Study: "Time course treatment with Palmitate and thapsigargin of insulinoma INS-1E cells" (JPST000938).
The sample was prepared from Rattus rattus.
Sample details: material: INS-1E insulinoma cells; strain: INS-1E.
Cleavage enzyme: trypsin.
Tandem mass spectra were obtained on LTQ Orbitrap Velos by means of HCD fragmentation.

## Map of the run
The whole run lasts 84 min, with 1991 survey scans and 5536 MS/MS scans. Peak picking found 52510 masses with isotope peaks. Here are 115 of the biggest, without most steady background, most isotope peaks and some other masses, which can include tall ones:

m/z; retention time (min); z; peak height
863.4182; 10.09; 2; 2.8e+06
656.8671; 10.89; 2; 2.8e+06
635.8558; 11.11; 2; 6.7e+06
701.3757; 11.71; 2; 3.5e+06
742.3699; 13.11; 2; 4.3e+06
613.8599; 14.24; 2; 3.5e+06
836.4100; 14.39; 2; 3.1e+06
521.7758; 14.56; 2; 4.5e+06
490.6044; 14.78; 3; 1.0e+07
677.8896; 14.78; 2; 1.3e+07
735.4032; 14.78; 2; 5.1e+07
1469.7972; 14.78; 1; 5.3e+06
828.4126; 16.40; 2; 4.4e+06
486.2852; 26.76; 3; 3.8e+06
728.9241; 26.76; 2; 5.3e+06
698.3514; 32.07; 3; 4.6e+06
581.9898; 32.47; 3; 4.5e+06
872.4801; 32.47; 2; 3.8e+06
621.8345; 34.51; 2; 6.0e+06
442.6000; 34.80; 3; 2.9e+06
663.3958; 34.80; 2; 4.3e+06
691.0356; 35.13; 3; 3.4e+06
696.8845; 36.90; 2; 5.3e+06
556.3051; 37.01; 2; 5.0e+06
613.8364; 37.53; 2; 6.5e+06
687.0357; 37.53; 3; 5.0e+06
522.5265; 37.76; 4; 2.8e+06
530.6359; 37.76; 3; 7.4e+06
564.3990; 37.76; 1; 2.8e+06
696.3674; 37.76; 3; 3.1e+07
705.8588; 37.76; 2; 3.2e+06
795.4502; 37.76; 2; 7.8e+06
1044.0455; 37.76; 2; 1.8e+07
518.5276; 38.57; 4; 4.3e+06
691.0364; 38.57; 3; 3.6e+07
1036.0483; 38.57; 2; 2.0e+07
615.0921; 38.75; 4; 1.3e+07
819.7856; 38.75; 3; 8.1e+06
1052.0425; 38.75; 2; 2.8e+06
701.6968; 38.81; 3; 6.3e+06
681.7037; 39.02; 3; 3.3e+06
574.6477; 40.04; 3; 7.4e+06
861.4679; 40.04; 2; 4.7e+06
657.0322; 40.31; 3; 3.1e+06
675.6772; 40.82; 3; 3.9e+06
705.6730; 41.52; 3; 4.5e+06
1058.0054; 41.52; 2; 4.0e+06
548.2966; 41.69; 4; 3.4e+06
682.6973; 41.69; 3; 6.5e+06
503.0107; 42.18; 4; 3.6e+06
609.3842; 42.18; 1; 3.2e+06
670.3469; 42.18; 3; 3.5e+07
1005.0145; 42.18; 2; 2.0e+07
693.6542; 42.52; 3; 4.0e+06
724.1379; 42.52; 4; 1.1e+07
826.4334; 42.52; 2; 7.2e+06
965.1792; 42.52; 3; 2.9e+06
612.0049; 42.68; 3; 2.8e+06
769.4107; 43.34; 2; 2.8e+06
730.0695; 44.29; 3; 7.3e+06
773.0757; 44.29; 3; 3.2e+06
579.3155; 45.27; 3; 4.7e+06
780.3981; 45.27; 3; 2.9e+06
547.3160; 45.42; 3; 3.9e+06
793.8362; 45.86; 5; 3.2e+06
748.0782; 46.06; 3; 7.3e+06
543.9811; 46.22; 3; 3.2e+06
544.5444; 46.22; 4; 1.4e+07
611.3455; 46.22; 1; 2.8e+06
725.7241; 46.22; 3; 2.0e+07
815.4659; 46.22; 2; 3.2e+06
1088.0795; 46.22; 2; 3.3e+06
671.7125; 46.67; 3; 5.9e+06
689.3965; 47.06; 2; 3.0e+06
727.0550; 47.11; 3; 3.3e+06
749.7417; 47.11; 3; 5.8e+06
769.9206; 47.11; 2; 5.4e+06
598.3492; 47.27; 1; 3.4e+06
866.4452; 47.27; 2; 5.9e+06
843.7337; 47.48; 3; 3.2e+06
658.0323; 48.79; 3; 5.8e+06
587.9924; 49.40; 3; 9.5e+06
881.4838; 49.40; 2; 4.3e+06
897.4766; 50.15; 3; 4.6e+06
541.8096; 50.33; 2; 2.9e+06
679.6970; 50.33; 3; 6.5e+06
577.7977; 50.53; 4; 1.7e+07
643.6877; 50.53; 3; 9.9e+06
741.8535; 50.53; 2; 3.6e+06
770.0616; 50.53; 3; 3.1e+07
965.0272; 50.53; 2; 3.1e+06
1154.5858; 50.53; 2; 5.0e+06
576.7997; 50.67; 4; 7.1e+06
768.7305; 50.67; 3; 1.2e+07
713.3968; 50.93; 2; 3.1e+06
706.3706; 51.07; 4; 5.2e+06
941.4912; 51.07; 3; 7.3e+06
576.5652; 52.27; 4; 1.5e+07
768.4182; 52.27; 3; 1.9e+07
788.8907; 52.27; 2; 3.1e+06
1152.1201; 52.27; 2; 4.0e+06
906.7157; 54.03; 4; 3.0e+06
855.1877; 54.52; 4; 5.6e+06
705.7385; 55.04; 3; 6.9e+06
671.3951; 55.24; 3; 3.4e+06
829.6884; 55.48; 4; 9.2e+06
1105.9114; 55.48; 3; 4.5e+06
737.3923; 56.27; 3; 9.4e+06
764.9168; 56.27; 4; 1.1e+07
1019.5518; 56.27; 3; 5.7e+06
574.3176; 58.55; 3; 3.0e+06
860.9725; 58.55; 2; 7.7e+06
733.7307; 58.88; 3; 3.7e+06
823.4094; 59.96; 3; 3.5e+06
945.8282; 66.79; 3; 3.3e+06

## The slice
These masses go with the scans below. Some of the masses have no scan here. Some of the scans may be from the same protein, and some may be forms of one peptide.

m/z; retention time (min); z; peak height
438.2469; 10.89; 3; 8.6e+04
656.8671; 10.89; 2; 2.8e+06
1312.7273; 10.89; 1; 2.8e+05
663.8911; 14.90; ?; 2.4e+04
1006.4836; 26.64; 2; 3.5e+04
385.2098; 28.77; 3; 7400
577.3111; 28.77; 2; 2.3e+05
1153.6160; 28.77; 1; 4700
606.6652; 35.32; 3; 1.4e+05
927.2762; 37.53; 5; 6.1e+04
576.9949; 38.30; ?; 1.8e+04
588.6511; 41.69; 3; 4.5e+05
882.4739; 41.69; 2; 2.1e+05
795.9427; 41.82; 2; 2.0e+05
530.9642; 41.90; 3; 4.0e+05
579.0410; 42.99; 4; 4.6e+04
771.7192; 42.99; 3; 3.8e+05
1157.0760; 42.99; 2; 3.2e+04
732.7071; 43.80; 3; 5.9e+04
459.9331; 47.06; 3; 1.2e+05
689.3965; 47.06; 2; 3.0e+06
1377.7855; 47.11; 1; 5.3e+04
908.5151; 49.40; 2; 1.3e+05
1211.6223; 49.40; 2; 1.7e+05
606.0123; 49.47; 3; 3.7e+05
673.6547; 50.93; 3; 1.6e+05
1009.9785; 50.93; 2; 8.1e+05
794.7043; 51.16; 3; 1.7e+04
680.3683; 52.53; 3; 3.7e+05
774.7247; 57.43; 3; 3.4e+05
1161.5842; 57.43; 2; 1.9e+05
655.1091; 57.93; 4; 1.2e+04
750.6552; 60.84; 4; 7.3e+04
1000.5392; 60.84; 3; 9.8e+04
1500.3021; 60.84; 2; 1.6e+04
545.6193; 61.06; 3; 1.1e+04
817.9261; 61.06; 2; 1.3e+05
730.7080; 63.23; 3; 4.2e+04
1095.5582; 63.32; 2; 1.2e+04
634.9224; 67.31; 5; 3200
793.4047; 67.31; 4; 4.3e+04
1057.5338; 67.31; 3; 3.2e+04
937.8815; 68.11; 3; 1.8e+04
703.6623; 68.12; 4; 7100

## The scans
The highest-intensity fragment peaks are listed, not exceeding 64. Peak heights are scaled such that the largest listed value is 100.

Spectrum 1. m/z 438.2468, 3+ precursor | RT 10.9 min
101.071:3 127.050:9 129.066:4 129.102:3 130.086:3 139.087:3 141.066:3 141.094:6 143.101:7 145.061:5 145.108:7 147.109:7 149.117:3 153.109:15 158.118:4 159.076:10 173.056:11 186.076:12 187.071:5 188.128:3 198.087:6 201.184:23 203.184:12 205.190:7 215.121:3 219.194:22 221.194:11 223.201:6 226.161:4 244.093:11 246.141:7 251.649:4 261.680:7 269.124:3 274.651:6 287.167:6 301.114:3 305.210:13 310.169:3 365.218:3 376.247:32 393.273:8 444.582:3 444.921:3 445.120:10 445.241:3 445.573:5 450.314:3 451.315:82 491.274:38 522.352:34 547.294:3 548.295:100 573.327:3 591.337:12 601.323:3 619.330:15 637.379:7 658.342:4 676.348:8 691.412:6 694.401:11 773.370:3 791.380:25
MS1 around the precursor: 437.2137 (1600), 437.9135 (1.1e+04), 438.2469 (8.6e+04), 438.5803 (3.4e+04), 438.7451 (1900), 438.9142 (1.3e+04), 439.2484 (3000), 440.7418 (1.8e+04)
Plausible peptides:
- [+304.2054]-ADGAGDAK[+304.2054]	high
Protein: Non-histone chromosomal protein HMG-17 (ENSRNOG00000068549, A0A8I6AC51, Rattus norvegicus)
Marked peaks: 548.295: b3; 451.315: y1; 491.274: b2; 522.352: y2; 376.247: b1; 791.380: b6; 619.330: b4; 305.210: cleaved tag; 591.337: a4; 244.093: internal DGA; 173.056: internal DG; 694.401: y4; 159.076: internal DA-CO; 676.348: b5; 261.680: y2++; 637.379: y3; 145.061: internal DG-CO; 187.071: internal DA; 129.066: internal GA; 226.161: y1++; 658.342: b5-H2O; 101.071: internal GA-CO; 773.370: b6-H2O; 301.114: internal DGAG; 601.323: b4-H2O

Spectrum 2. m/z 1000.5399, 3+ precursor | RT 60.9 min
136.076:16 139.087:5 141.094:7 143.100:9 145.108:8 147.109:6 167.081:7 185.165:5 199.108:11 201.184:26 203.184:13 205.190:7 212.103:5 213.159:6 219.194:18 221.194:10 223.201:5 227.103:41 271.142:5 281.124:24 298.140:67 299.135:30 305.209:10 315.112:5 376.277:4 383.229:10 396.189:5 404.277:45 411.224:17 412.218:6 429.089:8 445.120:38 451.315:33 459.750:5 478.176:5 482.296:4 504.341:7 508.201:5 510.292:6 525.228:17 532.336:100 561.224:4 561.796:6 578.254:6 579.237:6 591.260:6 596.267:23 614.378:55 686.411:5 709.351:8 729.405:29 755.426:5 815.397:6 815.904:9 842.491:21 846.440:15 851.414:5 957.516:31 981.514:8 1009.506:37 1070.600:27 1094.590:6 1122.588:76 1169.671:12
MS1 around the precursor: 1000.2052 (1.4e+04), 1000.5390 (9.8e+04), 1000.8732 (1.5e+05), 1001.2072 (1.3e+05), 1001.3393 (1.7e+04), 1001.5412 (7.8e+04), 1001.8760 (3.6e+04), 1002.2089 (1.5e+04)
Plausible peptides:
- [+304.2054]-VQPGC[+57.0215]YLPSNPEAIVLDIDYK[+304.2054]	high
Protein: Phosphatidylinositol 4-kinase alpha (Pi4ka, O08662, Rattus norvegicus)
Marked peaks: 532.336: b2; 1122.588: b7; 298.140: internal PEA; 614.378: y2; 404.277: b1; 227.103: internal PE; 1009.506: b6; 451.315: y1; 957.516: y5; 299.135: internal PSN; 729.405: y3; 1070.600: y6; 281.124: internal PSN-H2O; 596.267: internal PSNPEA; 842.491: y4; 411.224: internal PEAI; 525.228: internal PSNPE; 136.076: Imm-Y; 846.440: b5; 1169.671: y7; 199.108: internal PE-CO; 305.209: cleaved tag; 981.514: a6; 504.341: a2; 1094.590: a7; 213.159: internal IV; 412.218: internal LPSN; 510.292: internal PEAIV; 591.260: internal PGC[+57.0215]YL; 185.165: internal IV-CO; 686.411: b4; 396.189: internal PSNP; 212.103: internal NP; 315.112: internal PGC[+57.0215]; 478.176: internal PGC[+57.0215]Y

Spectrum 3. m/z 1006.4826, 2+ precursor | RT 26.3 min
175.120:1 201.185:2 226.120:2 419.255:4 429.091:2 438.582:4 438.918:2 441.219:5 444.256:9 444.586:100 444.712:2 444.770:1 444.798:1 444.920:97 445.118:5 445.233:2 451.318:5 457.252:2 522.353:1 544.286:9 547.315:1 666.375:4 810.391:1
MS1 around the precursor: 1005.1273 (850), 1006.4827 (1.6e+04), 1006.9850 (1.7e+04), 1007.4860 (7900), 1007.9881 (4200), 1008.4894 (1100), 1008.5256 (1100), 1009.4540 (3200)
Plausible peptides: no peptide assigned

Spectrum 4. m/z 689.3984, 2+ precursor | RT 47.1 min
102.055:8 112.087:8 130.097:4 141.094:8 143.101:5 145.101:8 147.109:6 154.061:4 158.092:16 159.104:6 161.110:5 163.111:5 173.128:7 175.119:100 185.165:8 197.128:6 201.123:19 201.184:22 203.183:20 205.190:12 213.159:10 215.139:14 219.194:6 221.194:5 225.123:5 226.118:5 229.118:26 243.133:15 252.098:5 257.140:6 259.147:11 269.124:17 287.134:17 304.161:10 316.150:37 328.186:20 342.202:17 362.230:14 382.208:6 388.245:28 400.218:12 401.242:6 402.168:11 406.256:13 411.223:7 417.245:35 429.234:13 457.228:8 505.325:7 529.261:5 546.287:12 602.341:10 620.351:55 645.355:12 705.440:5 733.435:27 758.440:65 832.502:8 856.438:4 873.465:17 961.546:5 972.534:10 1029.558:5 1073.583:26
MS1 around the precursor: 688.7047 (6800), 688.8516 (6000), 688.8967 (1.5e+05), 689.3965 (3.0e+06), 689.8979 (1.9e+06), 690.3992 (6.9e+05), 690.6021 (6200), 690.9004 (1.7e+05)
Plausible peptides:
- [+304.2054]-TVDLVELER	high
Protein: Mitochondrial-processing peptidase subunit alpha (Pmpca, P20069, Rattus norvegicus)
Marked peaks: 175.119: y1; 758.440: y6; 620.351: b3; 417.245: y3; 733.435: b4; 229.118: internal DL; 328.186: internal VDL; 201.123: internal DL-CO; 287.134: y2-NH3; 873.465: y7; 342.202: internal LVE; 158.092: y1-NH3; 243.133: internal EL; 215.139: internal EL-CO; 406.256: b1; 546.287: y4; 400.218: y3-NH3; 645.355: y5; 972.534: y8; 304.161: y2; 602.341: b3-H2O; 213.159: internal LV; 832.502: b5; 185.165: internal LV-CO; 112.087: Imm-R-NH3; 102.055: Imm-E; 457.228: internal DLVE; 505.325: b2; 961.546: b6; 529.261: y4-NH3; 225.123: internal EL-H2O; 705.440: a4; 856.438: y7-NH3

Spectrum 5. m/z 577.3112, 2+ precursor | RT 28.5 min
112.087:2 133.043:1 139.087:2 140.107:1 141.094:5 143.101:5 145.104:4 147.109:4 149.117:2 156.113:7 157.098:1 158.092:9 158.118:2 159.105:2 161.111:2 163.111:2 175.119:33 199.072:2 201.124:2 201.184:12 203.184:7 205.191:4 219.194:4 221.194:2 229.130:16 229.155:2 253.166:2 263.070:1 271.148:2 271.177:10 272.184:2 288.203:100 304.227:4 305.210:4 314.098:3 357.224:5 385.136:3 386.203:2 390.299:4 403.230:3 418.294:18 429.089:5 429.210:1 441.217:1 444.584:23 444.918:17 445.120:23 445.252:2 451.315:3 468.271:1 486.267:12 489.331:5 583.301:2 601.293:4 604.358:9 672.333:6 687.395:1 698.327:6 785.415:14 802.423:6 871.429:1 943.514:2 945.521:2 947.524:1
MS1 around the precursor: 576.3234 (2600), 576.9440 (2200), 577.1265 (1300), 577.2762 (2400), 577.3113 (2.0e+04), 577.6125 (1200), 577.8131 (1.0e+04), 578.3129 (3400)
Plausible peptides:
- [+304.2054]-LADM[+15.9949]DLR	high
Protein: TNF receptor-associated factor (Traf3, A0A0G2K7X2, Rattus norvegicus)
Marked peaks: 288.203: y2; 175.119: y1; 418.294: b1; 486.267: y4-CH4SO; 271.177: y2-NH3; 604.358: b3; 158.092: y1-NH3; 802.423: b5-CH4SO; 672.333: y6-CH4SO; 489.331: b2; 305.210: cleaved tag; 390.299: a1; 601.293: y5-CH4SO; 403.230: y3; 112.087: Imm-R-NH3; 272.184: y2-NH3 iso1; 386.203: y3-NH3; 263.070: internal DM[+15.9949]; 687.395: b4-CH4SO

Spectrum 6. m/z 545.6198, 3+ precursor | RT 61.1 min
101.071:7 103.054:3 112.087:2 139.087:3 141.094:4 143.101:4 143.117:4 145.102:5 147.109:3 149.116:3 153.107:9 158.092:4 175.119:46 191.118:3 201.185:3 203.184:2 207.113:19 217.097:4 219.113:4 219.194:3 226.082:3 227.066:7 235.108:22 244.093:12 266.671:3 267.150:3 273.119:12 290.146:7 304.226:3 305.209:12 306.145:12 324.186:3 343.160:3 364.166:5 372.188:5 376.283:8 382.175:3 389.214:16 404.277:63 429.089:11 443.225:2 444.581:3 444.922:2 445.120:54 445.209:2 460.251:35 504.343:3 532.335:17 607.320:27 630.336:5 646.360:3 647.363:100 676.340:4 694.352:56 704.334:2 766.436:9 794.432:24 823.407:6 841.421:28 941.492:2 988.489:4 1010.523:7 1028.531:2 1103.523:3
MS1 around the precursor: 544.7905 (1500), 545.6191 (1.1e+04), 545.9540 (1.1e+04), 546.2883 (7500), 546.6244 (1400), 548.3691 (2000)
Plausible peptides:
- [+304.2054]-VQDFFSFAVDR	high
Protein: Dedicator of cytokinesis 11 (Dock11, A0A0G2JV16, Rattus norvegicus)
Marked peaks: 647.363: b3; 404.277: b1; 694.352: y6; 175.119: y1; 460.251: y4; 841.421: y7; 607.320: y5; 794.432: b4; 235.108: internal FS; 207.113: internal FS-CO; 532.335: b2; 389.214: y3; 306.145: internal SFA; 305.209: cleaved tag; 244.093: internal QD; 273.119: y2-NH3; 766.436: a4; 376.283: a1; 1010.523: b6-H2O; 290.146: y2; 101.071: Imm-Q; 823.407: y7-H2O; 372.188: y3-NH3; 630.336: b3-NH3; 364.166: internal FFS-H2O; 158.092: y1-NH3; 217.097: internal FS-H2O; 219.113: internal FA; 988.489: y8; 676.340: y6-H2O; 191.118: internal FA-CO; 1103.523: y9; 504.343: a2; 382.175: internal FFS; 1028.531: b6; 443.225: y4-NH3; 112.087: Imm-R-NH3

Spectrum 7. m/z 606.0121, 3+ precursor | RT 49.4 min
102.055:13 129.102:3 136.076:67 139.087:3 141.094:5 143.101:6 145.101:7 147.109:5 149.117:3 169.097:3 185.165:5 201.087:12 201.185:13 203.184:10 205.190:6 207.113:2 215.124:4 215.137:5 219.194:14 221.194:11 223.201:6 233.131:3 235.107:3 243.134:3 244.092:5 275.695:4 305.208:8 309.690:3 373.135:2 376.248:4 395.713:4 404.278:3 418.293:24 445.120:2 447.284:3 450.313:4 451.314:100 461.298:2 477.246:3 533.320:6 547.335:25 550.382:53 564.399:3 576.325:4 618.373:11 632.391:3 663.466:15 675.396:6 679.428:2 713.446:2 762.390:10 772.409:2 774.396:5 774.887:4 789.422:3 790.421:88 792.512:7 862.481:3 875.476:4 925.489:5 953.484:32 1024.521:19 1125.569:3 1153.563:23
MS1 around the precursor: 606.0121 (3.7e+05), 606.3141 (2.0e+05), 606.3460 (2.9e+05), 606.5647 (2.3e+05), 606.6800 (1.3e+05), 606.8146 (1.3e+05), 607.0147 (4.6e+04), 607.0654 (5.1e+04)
Plausible peptides:
- [+304.2054]-LEAGDYAELVK[+304.2054]	high
Protein: Cytoskeleton-associated protein 5 (Ckap5, A0A8I6ALB1, Rattus norvegicus)
Marked peaks: 451.314: y1; 790.421: b5; 136.076: Imm-Y; 550.382: y2; 953.484: b6; 547.335: b2; 418.293: b1; 1153.563: b8; 1024.521: b7; 663.466: y3; 102.055: Imm-E; 201.087: internal EA; 618.373: b3; 305.208: cleaved tag; 792.512: y4; 675.396: b4; 925.489: a6; 244.092: internal AGD; 215.137: internal EL-CO; 275.695: y2++; 1125.569: a8; 243.134: internal EL; 235.107: internal YA; 772.409: b5-H2O; 373.135: internal EAGD; 207.113: internal YA-CO

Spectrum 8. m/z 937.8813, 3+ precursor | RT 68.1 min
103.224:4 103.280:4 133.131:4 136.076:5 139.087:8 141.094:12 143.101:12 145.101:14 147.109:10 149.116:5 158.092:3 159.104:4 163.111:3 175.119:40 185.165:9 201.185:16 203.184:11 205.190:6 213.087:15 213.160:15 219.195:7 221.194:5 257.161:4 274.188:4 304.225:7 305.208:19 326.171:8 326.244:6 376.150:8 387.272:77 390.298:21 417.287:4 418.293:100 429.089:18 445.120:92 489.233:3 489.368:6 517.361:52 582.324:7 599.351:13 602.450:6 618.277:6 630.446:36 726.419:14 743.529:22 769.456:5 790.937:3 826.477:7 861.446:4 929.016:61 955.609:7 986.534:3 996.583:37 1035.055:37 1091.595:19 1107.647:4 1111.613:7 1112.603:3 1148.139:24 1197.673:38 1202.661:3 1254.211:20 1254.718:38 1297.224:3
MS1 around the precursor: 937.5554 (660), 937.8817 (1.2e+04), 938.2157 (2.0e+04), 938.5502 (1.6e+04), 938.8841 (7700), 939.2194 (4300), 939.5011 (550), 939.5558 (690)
Plausible peptides:
- [+304.2054]-IVILPDYLEIARDGLGGLPDIVR	high
Protein: Ubiquitin carboxyl-terminal hydrolase (Usp5, A6ILL7, Rattus norvegicus)
Marked peaks: 418.293: b1; 387.272: y3; 929.016: y17++; 517.361: b2; 175.119: y1; 1197.673: y22++; 996.583: y10; 1035.055: y19++; 630.446: b3; 1148.139: y21++; 743.529: b4; 390.298: a1; 305.208: cleaved tag; 1091.595: y20++; 213.160: internal VI; 213.087: internal PD; 726.419: y14++; 599.351: y5; 185.165: internal VI-CO; 326.171: internal LPD; 376.150: internal PDY; 1111.613: y11; 826.477: y8; 955.609: b6; 582.324: y5-NH3; 618.277: internal PDYLE; 326.244: internal VIL; 489.368: a2; 602.450: a3; 136.076: Imm-Y; 769.456: y7; 274.188: y2; 257.161: y2-NH3; 1112.603: y11 iso1; 489.233: internal LPDY; 790.937: y15++; 986.534: y18++; 158.092: y1-NH3

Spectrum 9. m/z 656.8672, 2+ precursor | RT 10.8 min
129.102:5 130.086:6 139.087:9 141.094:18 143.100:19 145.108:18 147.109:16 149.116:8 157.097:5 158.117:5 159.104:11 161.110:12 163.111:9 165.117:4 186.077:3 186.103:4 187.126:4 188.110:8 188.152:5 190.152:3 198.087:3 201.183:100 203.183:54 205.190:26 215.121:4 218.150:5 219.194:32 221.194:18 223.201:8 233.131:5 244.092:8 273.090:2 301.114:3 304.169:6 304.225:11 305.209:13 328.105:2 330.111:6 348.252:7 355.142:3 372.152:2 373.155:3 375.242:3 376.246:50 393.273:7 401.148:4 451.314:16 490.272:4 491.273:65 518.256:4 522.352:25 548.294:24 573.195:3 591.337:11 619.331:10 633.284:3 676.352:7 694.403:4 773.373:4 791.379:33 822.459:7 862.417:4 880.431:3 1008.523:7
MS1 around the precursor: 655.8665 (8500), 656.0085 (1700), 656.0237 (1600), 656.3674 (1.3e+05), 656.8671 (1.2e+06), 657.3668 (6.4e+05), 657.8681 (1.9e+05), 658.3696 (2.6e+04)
Same neutral mass as scan 1, in a different charge state and at about the same time. The peaks in common include scan 1's b2, b3, b4, b5, b6, y1, y2 and y4.
Plausible peptides:
- [+304.2054]-ADGAGDAK[+304.2054]	high
Protein: Non-histone chromosomal protein HMG-17 (ENSRNOG00000068549, A0A8I6AC51, Rattus norvegicus)
Marked peaks: 491.273: b2; 376.246: b1; 791.379: b6; 522.352: y2; 548.294: b3; 451.314: y1; 305.209: cleaved tag; 591.337: a4; 619.331: b4; 244.092: internal DGA; 676.352: b5; 348.252: a1; 822.459: y6; 862.417: b7; 694.403: y4; 773.373: b6-H2O; 301.114: internal DGAG

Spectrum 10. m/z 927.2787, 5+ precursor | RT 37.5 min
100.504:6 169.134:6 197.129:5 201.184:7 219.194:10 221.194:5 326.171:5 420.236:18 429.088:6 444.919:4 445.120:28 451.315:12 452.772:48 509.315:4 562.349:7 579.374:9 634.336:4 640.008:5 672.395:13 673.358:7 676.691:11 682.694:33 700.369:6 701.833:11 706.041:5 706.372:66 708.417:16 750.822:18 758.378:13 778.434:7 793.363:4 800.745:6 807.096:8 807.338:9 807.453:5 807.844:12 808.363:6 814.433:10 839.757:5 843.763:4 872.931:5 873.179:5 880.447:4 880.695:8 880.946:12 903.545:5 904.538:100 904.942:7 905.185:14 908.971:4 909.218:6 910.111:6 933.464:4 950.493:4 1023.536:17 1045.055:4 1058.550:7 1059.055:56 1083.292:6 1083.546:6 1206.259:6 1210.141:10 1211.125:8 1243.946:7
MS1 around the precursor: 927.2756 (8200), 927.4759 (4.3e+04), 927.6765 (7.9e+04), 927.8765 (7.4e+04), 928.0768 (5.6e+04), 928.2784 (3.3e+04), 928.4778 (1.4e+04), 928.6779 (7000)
Plausible peptides: unknown

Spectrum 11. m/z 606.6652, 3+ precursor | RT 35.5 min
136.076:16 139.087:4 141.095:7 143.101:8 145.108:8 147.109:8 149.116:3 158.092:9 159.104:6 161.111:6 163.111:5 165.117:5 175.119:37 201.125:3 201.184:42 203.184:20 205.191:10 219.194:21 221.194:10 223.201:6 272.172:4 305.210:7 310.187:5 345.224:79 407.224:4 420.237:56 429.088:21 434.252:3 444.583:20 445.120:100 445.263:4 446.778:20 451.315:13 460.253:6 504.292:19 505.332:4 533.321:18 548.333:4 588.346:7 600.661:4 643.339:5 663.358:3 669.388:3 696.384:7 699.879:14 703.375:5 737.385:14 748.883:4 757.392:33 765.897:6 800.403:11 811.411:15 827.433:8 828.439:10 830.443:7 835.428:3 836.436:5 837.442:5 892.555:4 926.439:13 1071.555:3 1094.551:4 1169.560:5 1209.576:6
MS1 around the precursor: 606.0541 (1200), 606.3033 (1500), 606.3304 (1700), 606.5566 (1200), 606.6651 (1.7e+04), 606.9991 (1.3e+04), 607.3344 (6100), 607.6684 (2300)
Plausible peptides:
- [+304.2054]-DLYDDK[+304.2054]DGLR	high
Protein: Splicing factor 3a, subunit 3 (Sf3a3, Q4KLI7, Rattus norvegicus)
Marked peaks: 345.224: y3; 420.237: b1; 175.119: y1; 757.392: b8-NH3++; 446.778: y5++; 504.292: y6++; 533.321: b2; 136.076: Imm-Y; 811.411: b4; 699.879: y9++; 737.385: b7++; 926.439: b5; 158.092: y1-NH3; 305.210: cleaved tag; 696.384: b3; 765.897: b8++; 460.253: y4; 643.339: y8++; 505.332: a2; 600.661: prec-H2O+++; 892.555: y5; 548.333: internal DK[+304.2054]; 663.358: internal DDK[+304.2054]

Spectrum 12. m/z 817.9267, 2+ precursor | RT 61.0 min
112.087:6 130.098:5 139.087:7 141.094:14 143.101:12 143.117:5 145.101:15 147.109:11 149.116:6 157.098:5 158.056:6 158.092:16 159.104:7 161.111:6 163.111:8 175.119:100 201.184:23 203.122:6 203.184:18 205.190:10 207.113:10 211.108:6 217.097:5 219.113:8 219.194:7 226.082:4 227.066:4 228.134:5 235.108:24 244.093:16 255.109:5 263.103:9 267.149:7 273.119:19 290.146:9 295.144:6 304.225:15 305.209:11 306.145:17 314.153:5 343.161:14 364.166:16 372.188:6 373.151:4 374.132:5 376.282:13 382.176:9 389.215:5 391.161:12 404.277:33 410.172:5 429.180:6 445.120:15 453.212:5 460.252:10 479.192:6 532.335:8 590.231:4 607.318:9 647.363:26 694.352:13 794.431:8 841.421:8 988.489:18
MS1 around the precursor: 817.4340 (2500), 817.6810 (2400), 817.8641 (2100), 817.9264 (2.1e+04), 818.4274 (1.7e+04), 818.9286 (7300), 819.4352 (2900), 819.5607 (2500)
Same neutral mass as scan 6, in a different charge state and at about the same time. The peaks in common include scan 6's y1, y2, y3, y4, y5, y6, y7 and y8.
Plausible peptides:
- [+304.2054]-VQDFFSFAVDR	high
Protein: Dedicator of cytokinesis 11 (Dock11, A0A0G2JV16, Rattus norvegicus)
Marked peaks: 175.119: y1; 404.277: b1; 647.363: b3; 235.108: internal FS; 273.119: y2-NH3; 988.489: y8; 306.145: internal SFA; 158.092: y1-NH3; 244.093: internal QD; 364.166: internal FFS-H2O; 694.352: y6; 376.282: a1; 391.161: internal QDF; 305.209: cleaved tag; 460.252: y4; 207.113: internal FS-CO; 382.176: internal FFS; 263.103: internal DF; 607.318: y5; 290.146: y2; 794.431: b4; 219.113: internal FA; 841.421: y7; 532.335: b2; 267.149: internal FF-CO; 295.144: internal FF; 372.188: y3-NH3; 112.087: Imm-R-NH3; 389.215: y3; 217.097: internal FS-H2O; 410.172: internal DFF; 453.212: internal FSFA

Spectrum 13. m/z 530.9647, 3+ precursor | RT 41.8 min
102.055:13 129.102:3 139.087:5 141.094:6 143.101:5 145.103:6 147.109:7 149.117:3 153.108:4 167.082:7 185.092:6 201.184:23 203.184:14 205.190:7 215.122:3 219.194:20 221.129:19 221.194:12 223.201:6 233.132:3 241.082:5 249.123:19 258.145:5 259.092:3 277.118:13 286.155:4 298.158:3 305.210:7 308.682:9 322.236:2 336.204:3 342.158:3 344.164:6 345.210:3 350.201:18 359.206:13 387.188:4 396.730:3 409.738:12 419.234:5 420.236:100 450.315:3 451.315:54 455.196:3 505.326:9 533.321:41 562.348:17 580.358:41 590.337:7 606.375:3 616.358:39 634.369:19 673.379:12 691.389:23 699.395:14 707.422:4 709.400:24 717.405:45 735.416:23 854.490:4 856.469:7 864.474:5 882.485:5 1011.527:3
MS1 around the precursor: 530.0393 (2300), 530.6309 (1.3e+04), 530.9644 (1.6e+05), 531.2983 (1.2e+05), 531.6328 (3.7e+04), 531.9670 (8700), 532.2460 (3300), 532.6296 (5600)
Plausible peptides:
- [+304.2054]-DLTTFEEK[+304.2054]	high
Protein: Guanine nucleotide exchange factor DBS (Mcf2l, Q63406, Rattus norvegicus)
Marked peaks: 420.236: b1; 451.315: y1; 717.405: b4-H2O; 533.321: b2; 580.358: y2; 616.358: b3-H2O; 709.400: y3; 691.389: y3-H2O; 735.416: b4; 634.369: b3; 221.129: internal TF-CO; 249.123: internal TF; 562.348: y2-H2O; 277.118: internal FE; 102.055: Imm-E; 505.326: a2; 856.469: y4; 305.210: cleaved tag; 241.082: internal EE-H2O; 882.485: b5; 864.474: b5-H2O; 707.422: a4; 854.490: a5; 259.092: internal EE; 1011.527: b6; 606.375: a3

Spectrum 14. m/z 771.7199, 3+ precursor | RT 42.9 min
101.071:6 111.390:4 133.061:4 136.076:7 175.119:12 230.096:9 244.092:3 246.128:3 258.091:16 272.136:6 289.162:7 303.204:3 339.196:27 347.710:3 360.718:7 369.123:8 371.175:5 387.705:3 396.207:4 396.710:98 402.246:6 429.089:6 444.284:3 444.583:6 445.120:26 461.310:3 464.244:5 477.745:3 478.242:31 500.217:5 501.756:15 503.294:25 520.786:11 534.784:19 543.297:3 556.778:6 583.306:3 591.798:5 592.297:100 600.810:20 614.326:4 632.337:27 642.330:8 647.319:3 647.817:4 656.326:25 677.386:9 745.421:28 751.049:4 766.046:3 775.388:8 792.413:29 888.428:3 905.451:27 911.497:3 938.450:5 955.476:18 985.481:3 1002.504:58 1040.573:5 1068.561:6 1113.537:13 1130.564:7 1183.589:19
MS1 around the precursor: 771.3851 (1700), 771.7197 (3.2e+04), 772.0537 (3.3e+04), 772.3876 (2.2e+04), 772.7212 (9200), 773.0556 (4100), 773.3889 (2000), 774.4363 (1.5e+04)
Plausible peptides:
- [+304.2054]-RTDDYLDQPC[+57.0215]LETINR	high
Protein: Rab GDP dissociation inhibitor alpha (Gdi1, P50398, Rattus norvegicus)
Marked peaks: 592.297: b7++; 396.710: b4++; 1002.504: y8; 478.242: b5++; 792.413: b4; 745.421: y6; 632.337: y5; 905.451: y7; 339.196: b3++; 656.326: b8++; 503.294: y4; 1183.589: b7; 534.784: b6++; 955.476: b5; 258.091: internal PC[+57.0215]; 501.756: y8++; 1113.537: y9-NH3; 175.119: y1; 230.096: internal PC[+57.0215]-CO; 677.386: b3; 775.388: b4-NH3; 136.076: Imm-Y; 289.162: y2; 1130.564: y9; 272.136: y2-NH3; 101.071: Imm-Q; 402.246: y3; 1068.561: b6; 556.778: y9-H2O++; 938.450: b5-NH3; 371.175: internal PC[+57.0215]L; 500.217: internal PC[+57.0215]LE; 1040.573: a6; 647.817: b8-NH3++; 614.326: y5-H2O; 985.481: y8-NH3; 387.705: b4-H2O++; 888.428: y7-NH3; 766.046: prec-NH3+++; 244.092: internal DQ; 647.319: b8-H2O++; 461.310: b1

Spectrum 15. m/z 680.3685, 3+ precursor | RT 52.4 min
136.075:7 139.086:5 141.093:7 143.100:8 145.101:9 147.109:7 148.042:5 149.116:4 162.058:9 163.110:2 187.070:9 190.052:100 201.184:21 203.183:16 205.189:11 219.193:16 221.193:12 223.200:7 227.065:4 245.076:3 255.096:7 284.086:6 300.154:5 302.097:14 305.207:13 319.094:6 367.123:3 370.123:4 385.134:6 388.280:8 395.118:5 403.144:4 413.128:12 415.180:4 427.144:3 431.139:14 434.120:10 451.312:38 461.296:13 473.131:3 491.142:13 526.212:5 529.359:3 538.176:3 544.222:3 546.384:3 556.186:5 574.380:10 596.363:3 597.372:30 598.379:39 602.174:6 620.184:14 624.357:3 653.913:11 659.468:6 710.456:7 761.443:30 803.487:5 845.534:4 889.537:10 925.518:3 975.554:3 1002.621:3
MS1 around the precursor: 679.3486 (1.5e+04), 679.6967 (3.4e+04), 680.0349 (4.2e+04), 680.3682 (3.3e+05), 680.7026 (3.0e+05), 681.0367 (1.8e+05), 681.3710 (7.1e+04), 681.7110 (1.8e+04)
Plausible peptides:
- [+42.0106]-M[+15.9949]EDGELIK[+304.2054]YFK[+304.2054]	high
Protein: Translation initiation factor eIF2B subunit alpha (Eif2b1, Q64270, Rattus norvegicus)
Marked peaks: 190.052: b1; 598.379: y2; 451.312: y1; 597.372: y4++; 761.443: y3; 620.184: b5; 431.139: internal EDGE; 302.097: internal EDG; 491.142: b4; 305.207: cleaved tag; 653.913: y5++; 434.120: b3; 187.070: internal GE; 162.058: a1; 710.456: y6++; 255.096: b2-CH4SO; 136.075: Imm-Y; 659.468: internal LIK[+304.2054]; 284.086: internal EDG-H2O; 319.094: b2; 602.174: b5-H2O; 803.487: y8++; 556.186: b5-CH4SO; 300.154: internal GEL; 370.123: b3-CH4SO; 227.065: internal ED-H2O; 415.180: internal DGEL; 427.144: b4-CH4SO; 546.384: internal IK[+304.2054]; 245.076: internal ED; 925.518: y10++; 473.131: b4-H2O; 596.363: internal K[+304.2054]Y

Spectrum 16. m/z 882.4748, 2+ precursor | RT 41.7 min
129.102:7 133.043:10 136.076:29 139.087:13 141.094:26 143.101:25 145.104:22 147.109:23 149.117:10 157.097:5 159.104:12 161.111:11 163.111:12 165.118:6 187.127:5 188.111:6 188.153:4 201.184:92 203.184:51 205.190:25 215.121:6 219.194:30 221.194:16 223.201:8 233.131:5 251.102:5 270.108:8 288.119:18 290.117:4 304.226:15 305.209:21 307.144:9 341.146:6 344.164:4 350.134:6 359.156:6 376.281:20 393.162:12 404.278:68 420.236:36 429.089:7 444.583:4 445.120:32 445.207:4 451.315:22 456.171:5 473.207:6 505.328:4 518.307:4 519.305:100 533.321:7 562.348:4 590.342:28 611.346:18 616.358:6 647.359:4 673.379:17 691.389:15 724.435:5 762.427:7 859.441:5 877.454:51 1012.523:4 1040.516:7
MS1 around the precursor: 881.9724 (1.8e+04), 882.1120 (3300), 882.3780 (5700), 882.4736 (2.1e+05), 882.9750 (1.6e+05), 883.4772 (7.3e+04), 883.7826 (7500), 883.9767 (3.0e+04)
Plausible peptides:
- [+304.2054]-VDATADYIC[+57.0215]K[+304.2054]	high
Protein: ATP-citrate synthase (Acly, P16638, Rattus norvegicus)
Marked peaks: 519.305: b2; 404.278: b1; 877.454: b6; 136.076: Imm-Y; 590.342: b3; 451.315: y1; 305.209: cleaved tag; 376.281: a1; 611.346: y2; 288.119: internal DAT; 673.379: b4-H2O; 691.389: b4; 133.043: Imm-C(cam); 270.108: internal DAT-H2O; 762.427: b5; 1040.516: b7; 350.134: internal ADY; 359.156: internal DATA; 859.441: b6-H2O; 724.435: y3; 1012.523: a7; 562.348: a3

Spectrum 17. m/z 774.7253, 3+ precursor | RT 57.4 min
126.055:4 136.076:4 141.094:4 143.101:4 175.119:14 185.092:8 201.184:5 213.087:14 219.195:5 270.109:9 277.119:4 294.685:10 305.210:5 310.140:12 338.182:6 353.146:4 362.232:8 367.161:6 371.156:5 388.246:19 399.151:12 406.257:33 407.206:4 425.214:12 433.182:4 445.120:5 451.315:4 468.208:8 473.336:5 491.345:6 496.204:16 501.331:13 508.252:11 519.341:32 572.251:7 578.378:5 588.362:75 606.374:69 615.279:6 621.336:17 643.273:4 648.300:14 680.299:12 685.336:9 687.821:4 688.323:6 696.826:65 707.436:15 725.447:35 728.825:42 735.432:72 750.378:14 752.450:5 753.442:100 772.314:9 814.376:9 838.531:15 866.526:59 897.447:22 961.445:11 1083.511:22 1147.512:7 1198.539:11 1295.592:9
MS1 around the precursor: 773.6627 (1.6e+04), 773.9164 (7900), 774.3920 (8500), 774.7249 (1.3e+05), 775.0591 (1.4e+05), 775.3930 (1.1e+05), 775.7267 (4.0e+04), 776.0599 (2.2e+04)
Plausible peptides:
- [+304.2054]-TISFIPPDGEFELM[+15.9949]SYR	high
Protein: AP-1 complex subunit mu-1 (Ap1m1, Q32Q06, Rattus norvegicus)
Marked peaks: 753.442: b4; 588.362: b3-H2O; 735.432: b4-H2O; 606.374: b3; 696.826: y12-CH4SO++; 866.526: b5; 728.825: y12++; 725.447: a4; 406.257: b1; 519.341: b2; 897.447: y7-CH4SO; 1083.511: y9-CH4SO; 621.336: y5-CH4SO; 496.204: internal PPDGE; 838.531: a5; 213.087: internal PD; 648.300: y11-CH4SO++; 750.378: y6-CH4SO; 175.119: y1; 501.331: b2-H2O; 310.140: internal PPD; 425.214: y3; 680.299: y11++; 399.151: internal PDGE; 961.445: y7; 1198.539: y10-CH4SO; 508.252: y4-CH4SO; 685.336: y5; 814.376: y6; 1295.592: y11-CH4SO; 270.109: internal PDG; 185.092: internal PD-CO; 1147.512: y9; 572.251: y4; 491.345: a2; 338.182: y2; 367.161: internal PPDG; 578.378: a3; 305.210: cleaved tag; 136.076: Imm-Y; 277.119: internal EF; 407.206: y3-H2O; 643.273: internal PPDGEF

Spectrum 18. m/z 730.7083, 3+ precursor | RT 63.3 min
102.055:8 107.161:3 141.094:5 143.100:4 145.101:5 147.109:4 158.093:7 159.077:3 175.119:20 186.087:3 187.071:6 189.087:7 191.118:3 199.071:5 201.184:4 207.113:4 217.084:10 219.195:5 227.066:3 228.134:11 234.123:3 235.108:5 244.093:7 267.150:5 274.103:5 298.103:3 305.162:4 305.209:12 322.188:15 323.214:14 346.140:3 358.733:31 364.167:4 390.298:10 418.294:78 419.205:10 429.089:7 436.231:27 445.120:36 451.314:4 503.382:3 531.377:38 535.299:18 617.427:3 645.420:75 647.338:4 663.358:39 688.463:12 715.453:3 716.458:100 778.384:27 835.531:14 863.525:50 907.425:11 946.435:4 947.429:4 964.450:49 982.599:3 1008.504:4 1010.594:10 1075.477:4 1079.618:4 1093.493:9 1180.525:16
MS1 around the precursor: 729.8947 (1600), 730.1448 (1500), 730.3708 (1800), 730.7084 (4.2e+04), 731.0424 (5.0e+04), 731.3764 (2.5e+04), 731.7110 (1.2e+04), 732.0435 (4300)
Plausible peptides:
- [+304.2054]-IINAFFSEGEDQVNFR	high
Protein: Calcineurin B homologous protein 1 (Chp1, P61023, Rattus norvegicus)
Marked peaks: 716.458: b4; 418.294: b1; 645.420: b3; 863.525: b5; 964.450: y8; 663.358: y5; 531.377: b2; 436.231: y3; 778.384: y6; 175.119: y1; 535.299: y4; 1180.525: y10; 322.188: y2; 835.531: a5; 305.209: cleaved tag; 688.463: a4; 907.425: y7; 228.134: internal IN; 217.084: internal SE; 419.205: y3-NH3; 1010.594: b6; 390.298: a1; 1093.493: y9; 102.055: Imm-E; 189.087: internal SE-CO; 158.093: y1-NH3; 244.093: internal DQ; 187.071: internal EG; 274.103: internal SEG; 235.108: internal FS; 199.071: internal SE-H2O; 1079.618: b7-H2O; 947.429: y8-NH3; 305.162: y2-NH3; 1075.477: y9-H2O; 207.113: internal FS-CO; 946.435: y8-H2O; 159.077: internal EG-CO; 186.087: internal NA; 617.427: a3; 982.599: a6; 503.382: a2

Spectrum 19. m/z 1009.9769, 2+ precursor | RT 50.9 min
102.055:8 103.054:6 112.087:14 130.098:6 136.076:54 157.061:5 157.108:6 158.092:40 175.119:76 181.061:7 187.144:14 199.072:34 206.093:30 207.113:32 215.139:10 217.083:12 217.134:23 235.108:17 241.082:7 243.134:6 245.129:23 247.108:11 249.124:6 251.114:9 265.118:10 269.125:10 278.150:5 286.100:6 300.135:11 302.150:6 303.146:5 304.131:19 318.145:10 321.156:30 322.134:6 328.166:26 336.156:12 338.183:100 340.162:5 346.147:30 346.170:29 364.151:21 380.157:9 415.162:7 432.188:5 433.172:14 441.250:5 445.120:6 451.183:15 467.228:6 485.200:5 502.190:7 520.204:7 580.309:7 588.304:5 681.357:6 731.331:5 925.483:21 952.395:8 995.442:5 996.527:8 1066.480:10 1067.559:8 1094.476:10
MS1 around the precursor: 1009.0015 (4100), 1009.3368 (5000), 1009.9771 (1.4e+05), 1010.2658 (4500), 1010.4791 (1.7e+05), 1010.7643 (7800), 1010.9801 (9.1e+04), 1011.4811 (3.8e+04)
Plausible peptides:
- [+42.0106]-SSFSSEERAAPFTLEYR	high
Protein: inorganic diphosphatase (Ppa1, Q499R7, Rattus norvegicus)
Marked peaks: 338.183: y2; 175.119: y1; 136.076: Imm-Y; 158.092: y1-NH3; 199.072: b2-H2O; 207.113: internal SF-CO; 321.156: y2-NH3; 217.134: internal PF-CO; 245.129: internal PF; 925.483: y7; 364.151: b3; 304.131: internal SFS-H2O; 235.108: internal SF; 451.183: b4; 112.087: Imm-R-NH3; 433.172: b4-H2O; 187.144: internal TL-CO; 336.156: a3; 217.083: b2; 215.139: internal TL; 1066.480: a10; 1094.476: b10; 102.055: a1; 952.395: b8; 1067.559: y9; 520.204: b5-H2O; 580.309: y4; 681.357: y5; 157.108: y1-H2O; 243.134: internal LE; 467.228: y3; 322.134: internal SFS; 249.124: internal FT; 588.304: internal PFTLE

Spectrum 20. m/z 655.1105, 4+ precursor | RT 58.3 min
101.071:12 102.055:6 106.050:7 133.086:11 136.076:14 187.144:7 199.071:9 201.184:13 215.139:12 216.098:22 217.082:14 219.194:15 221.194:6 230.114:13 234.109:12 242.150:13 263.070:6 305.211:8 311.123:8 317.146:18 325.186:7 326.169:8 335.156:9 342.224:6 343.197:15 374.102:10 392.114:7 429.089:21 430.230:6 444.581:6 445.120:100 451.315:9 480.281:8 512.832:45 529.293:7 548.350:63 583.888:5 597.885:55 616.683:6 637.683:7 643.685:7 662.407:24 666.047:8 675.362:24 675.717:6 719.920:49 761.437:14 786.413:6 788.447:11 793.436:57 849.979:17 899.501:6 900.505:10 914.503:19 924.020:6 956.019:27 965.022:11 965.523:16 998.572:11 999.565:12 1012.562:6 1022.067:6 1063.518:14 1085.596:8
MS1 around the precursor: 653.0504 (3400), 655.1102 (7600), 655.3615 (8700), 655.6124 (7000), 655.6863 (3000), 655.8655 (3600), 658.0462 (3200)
Plausible peptides:
- [+304.2054]-SSLK[+304.2054]AVEDM[+15.9949]LETLQITQS	high
Protein: ER membrane protein complex subunit 2 (Emc2, B0BNG0, Rattus norvegicus)
Marked peaks: 548.350: b5++; 793.436: b9++; 597.885: b6++; 719.920: b8++; 512.832: b4++; 956.019: b12-H2O++; 662.407: b7++; 216.098: y2-H2O; 914.503: b11++; 317.146: y3-H2O; 849.979: b10++; 965.523: b12++ iso1; 343.197: internal TLQ; 217.082: y2-NH3; 230.114: internal TQ; 242.150: internal LQ; 101.071: Imm-Q; 215.139: internal TL; 234.109: y2; 965.022: b12++; 374.102: internal EDM[+15.9949]-H2O; 335.156: y3; 1085.596: b14++; 305.211: cleaved tag; 325.186: internal TLQ-H2O; 187.144: internal TL-CO; 106.050: y1; 392.114: internal EDM[+15.9949]; 1012.562: b13-H2O++; 102.055: Imm-E; 430.230: y4-H2O; 263.070: internal DM[+15.9949]

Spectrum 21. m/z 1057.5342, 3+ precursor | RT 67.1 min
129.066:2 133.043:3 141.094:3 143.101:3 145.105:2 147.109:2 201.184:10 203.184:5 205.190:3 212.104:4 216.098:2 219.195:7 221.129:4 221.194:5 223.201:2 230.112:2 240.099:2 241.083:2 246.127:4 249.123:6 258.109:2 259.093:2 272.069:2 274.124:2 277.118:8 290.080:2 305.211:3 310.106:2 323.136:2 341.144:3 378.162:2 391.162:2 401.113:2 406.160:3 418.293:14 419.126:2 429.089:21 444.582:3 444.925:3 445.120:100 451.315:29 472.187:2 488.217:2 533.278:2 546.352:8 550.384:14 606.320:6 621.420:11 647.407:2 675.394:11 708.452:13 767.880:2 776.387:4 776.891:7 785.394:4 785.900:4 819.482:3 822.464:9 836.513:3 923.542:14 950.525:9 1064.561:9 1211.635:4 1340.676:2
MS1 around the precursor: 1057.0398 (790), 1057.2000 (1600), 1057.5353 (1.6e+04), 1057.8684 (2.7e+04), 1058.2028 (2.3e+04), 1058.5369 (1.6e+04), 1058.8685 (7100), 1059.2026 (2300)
Plausible peptides:
- [+304.2054]-LQEFQNFEQTFEEC[+57.0215]ISQSAVK[+304.2054]	high
Protein: Mitofusin-1 (Mfn1, Q8R4Z9, Rattus norvegicus)
Marked peaks: 451.315: y1; 923.542: y6; 550.384: y2; 418.293: b1; 708.452: y4; 621.420: y3; 675.394: b3; 950.525: b5; 1064.561: b6; 822.464: b4; 546.352: b2; 1211.635: b7; 305.211: cleaved tag; 133.043: Imm-C(cam); 836.513: y5; 819.482: y5-NH3; 406.160: internal FEE; 401.113: internal EEC[+57.0215]-H2O; 419.126: internal EEC[+57.0215]; 1340.676: b8; 391.162: internal NFE; 378.162: internal TFE

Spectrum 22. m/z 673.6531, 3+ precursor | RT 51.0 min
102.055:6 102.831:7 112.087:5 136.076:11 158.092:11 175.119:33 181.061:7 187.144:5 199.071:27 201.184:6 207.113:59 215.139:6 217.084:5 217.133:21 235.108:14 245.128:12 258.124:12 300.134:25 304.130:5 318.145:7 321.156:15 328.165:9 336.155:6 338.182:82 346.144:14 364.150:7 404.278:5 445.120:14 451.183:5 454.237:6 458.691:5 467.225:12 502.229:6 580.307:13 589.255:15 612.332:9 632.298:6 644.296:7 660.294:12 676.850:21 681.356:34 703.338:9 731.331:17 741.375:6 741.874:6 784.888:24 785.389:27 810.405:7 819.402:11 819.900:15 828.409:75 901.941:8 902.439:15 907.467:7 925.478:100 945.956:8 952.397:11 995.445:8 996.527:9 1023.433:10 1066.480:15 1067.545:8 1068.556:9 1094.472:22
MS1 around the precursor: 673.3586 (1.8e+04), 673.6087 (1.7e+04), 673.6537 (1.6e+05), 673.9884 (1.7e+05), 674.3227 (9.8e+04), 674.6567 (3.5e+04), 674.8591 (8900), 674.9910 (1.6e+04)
The same neutral mass as scan 19, at another charge and at about the same time. Recurring here: that scan's b10, y1, y2, y3, y4, y5, y7 and y9.
Plausible peptides:
- [+42.0106]-SSFSSEERAAPFTLEYR	high
Protein: inorganic diphosphatase (Ppa1, Q499R7, Rattus norvegicus)
Marked peaks: 925.478: y7; 338.182: y2; 207.113: internal SF-CO; 681.356: y5; 175.119: y1; 785.389: y13++ iso1; 199.071: b2-H2O; 784.888: y13++; 1094.472: b10; 217.133: internal PF-CO; 676.850: y11++; 902.439: y15++ iso1; 321.156: y2-NH3; 819.900: y14-NH3++; 1066.480: a10; 235.108: internal SF; 346.144: b3-H2O; 580.307: y4; 467.225: y3; 245.128: internal PF; 819.402: y14-H2O++; 952.397: b8; 158.092: y1-NH3; 136.076: Imm-Y; 1023.433: b9; 1068.556: y9 iso1; 612.332: y10++; 996.527: y8; 1067.545: y9; 901.941: y15++; 995.445: a9; 810.405: y6-H2O; 907.467: y7-H2O; 364.150: b3; 102.055: a1; 454.237: y7-H2O++; 741.874: y12++ iso1; 336.155: a3; 741.375: y12++; 502.229: internal SEER; 215.139: internal TL; 187.144: internal TL-CO; 217.084: b2; 451.183: b4; 112.087: Imm-R-NH3

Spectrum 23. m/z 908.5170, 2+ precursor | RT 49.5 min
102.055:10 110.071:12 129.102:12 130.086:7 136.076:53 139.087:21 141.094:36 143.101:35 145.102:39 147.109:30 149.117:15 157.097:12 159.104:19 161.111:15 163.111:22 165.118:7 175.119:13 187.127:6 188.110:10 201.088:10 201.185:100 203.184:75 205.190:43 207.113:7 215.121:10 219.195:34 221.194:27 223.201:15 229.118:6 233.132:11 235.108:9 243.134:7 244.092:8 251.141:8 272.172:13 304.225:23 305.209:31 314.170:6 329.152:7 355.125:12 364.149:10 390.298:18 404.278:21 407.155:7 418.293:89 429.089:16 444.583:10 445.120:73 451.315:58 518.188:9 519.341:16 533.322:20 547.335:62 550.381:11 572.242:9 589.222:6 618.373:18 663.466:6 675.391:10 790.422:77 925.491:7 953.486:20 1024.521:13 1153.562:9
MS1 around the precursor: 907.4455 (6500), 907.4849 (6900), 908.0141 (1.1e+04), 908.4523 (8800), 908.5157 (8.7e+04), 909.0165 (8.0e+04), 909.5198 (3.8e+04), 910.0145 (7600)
The same neutral mass as scan 7, in a different charge state and at about the same time. Recurring here: that scan's b4, b5, b6, b7, b8, y1, y2 and y3.
Plausible peptides:
- [+304.2054]-LEAGDYAELVK[+304.2054]	high
Protein: Cytoskeleton-associated protein 5 (Ckap5, A0A8I6ALB1, Rattus norvegicus)
Marked peaks: 418.293: b1; 790.422: b5; 547.335: b2; 451.315: y1; 136.076: Imm-Y; 305.209: cleaved tag; 953.486: b6; 390.298: a1; 618.373: b3; 519.341: a2; 1024.521: b7; 550.381: y2; 364.149: internal YAE; 102.055: Imm-E; 675.391: b4; 1153.562: b8; 244.092: internal AGD; 925.491: a6; 407.155: internal AGDY; 314.170: internal AEL; 663.466: y3

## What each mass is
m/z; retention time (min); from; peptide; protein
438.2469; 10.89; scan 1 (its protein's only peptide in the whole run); [+304.2054]-ADGAGDAK[+304.2054]; Non-histone chromosomal protein HMG-17 (A0A8I6AC51) (rests on one peptide)
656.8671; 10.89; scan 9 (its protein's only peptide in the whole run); [+304.2054]-ADGAGDAK[+304.2054]; Non-histone chromosomal protein HMG-17 (A0A8I6AC51) (rests on one peptide)
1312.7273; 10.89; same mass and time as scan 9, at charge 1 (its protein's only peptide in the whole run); [+304.2054]-ADGAGDAK[+304.2054]; Non-histone chromosomal protein HMG-17 (A0A8I6AC51) (rests on one peptide)
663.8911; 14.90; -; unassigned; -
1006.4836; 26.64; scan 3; unassigned; -
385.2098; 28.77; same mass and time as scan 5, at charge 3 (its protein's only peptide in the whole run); [+304.2054]-LADM[+15.9949]DLR; Traf3 (rests on one peptide)
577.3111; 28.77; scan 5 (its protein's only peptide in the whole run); [+304.2054]-LADM[+15.9949]DLR; Traf3 (rests on one peptide)
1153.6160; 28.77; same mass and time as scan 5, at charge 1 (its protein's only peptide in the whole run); [+304.2054]-LADM[+15.9949]DLR; Traf3 (rests on one peptide)
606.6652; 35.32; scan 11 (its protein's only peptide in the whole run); [+304.2054]-DLYDDK[+304.2054]DGLR; Sf3a3 (rests on one peptide)
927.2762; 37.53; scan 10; unassigned; -
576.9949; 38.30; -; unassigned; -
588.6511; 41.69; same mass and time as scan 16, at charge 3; [+304.2054]-VDATADYIC[+57.0215]K[+304.2054]; Acly
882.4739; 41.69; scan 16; [+304.2054]-VDATADYIC[+57.0215]K[+304.2054]; Acly
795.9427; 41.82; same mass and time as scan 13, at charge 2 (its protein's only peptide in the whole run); [+304.2054]-DLTTFEEK[+304.2054]; Mcf2l (rests on one peptide)
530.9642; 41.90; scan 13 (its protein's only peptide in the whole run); [+304.2054]-DLTTFEEK[+304.2054]; Mcf2l (rests on one peptide)
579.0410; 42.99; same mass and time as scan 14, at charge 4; [+304.2054]-RTDDYLDQPC[+57.0215]LETINR; Gdi1
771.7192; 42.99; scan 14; [+304.2054]-RTDDYLDQPC[+57.0215]LETINR; Gdi1
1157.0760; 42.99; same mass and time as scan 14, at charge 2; [+304.2054]-RTDDYLDQPC[+57.0215]LETINR; Gdi1
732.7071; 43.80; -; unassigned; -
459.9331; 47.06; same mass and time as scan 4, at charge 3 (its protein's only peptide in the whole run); [+304.2054]-TVDLVELER; Pmpca (rests on one peptide)
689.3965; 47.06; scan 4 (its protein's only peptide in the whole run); [+304.2054]-TVDLVELER; Pmpca (rests on one peptide)
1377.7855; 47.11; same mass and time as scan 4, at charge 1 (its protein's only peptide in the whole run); [+304.2054]-TVDLVELER; Pmpca (rests on one peptide)
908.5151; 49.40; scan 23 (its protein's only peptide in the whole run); [+304.2054]-LEAGDYAELVK[+304.2054]; Ckap5 (rests on one peptide)
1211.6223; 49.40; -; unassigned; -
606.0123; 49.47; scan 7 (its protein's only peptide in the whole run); [+304.2054]-LEAGDYAELVK[+304.2054]; Ckap5 (rests on one peptide)
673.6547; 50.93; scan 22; [+42.0106]-SSFSSEERAAPFTLEYR; Ppa1
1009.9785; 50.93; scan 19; [+42.0106]-SSFSSEERAAPFTLEYR; Ppa1
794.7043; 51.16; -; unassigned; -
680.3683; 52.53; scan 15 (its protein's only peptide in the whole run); [+42.0106]-M[+15.9949]EDGELIK[+304.2054]YFK[+304.2054]; Eif2b1 (rests on one peptide)
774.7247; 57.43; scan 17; [+304.2054]-TISFIPPDGEFELM[+15.9949]SYR; Ap1m1
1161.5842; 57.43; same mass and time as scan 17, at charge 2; [+304.2054]-TISFIPPDGEFELM[+15.9949]SYR; Ap1m1
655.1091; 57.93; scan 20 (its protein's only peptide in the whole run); [+304.2054]-SSLK[+304.2054]AVEDM[+15.9949]LETLQITQS; Emc2 (rests on one peptide)
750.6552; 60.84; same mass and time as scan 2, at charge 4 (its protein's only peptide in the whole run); [+304.2054]-VQPGC[+57.0215]YLPSNPEAIVLDIDYK[+304.2054]; Pi4ka (rests on one peptide)
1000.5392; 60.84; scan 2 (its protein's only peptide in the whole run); [+304.2054]-VQPGC[+57.0215]YLPSNPEAIVLDIDYK[+304.2054]; Pi4ka (rests on one peptide)
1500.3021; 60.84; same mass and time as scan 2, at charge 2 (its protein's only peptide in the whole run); [+304.2054]-VQPGC[+57.0215]YLPSNPEAIVLDIDYK[+304.2054]; Pi4ka (rests on one peptide)
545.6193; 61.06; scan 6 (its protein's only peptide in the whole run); [+304.2054]-VQDFFSFAVDR; Dock11 (rests on one peptide)
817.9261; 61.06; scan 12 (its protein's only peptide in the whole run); [+304.2054]-VQDFFSFAVDR; Dock11 (rests on one peptide)
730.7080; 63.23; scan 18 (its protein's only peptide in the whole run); [+304.2054]-IINAFFSEGEDQVNFR; Chp1 (rests on one peptide)
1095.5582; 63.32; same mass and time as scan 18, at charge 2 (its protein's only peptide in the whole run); [+304.2054]-IINAFFSEGEDQVNFR; Chp1 (rests on one peptide)
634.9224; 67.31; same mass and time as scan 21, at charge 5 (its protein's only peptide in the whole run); [+304.2054]-LQEFQNFEQTFEEC[+57.0215]ISQSAVK[+304.2054]; Mfn1 (rests on one peptide)
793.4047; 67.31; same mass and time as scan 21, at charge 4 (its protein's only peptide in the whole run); [+304.2054]-LQEFQNFEQTFEEC[+57.0215]ISQSAVK[+304.2054]; Mfn1 (rests on one peptide)
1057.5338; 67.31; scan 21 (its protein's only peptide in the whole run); [+304.2054]-LQEFQNFEQTFEEC[+57.0215]ISQSAVK[+304.2054]; Mfn1 (rests on one peptide)
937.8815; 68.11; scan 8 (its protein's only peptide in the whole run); [+304.2054]-IVILPDYLEIARDGLGGLPDIVR; Usp5 (rests on one peptide)
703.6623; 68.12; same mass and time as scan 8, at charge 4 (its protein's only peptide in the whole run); [+304.2054]-IVILPDYLEIARDGLGGLPDIVR; Usp5 (rests on one peptide)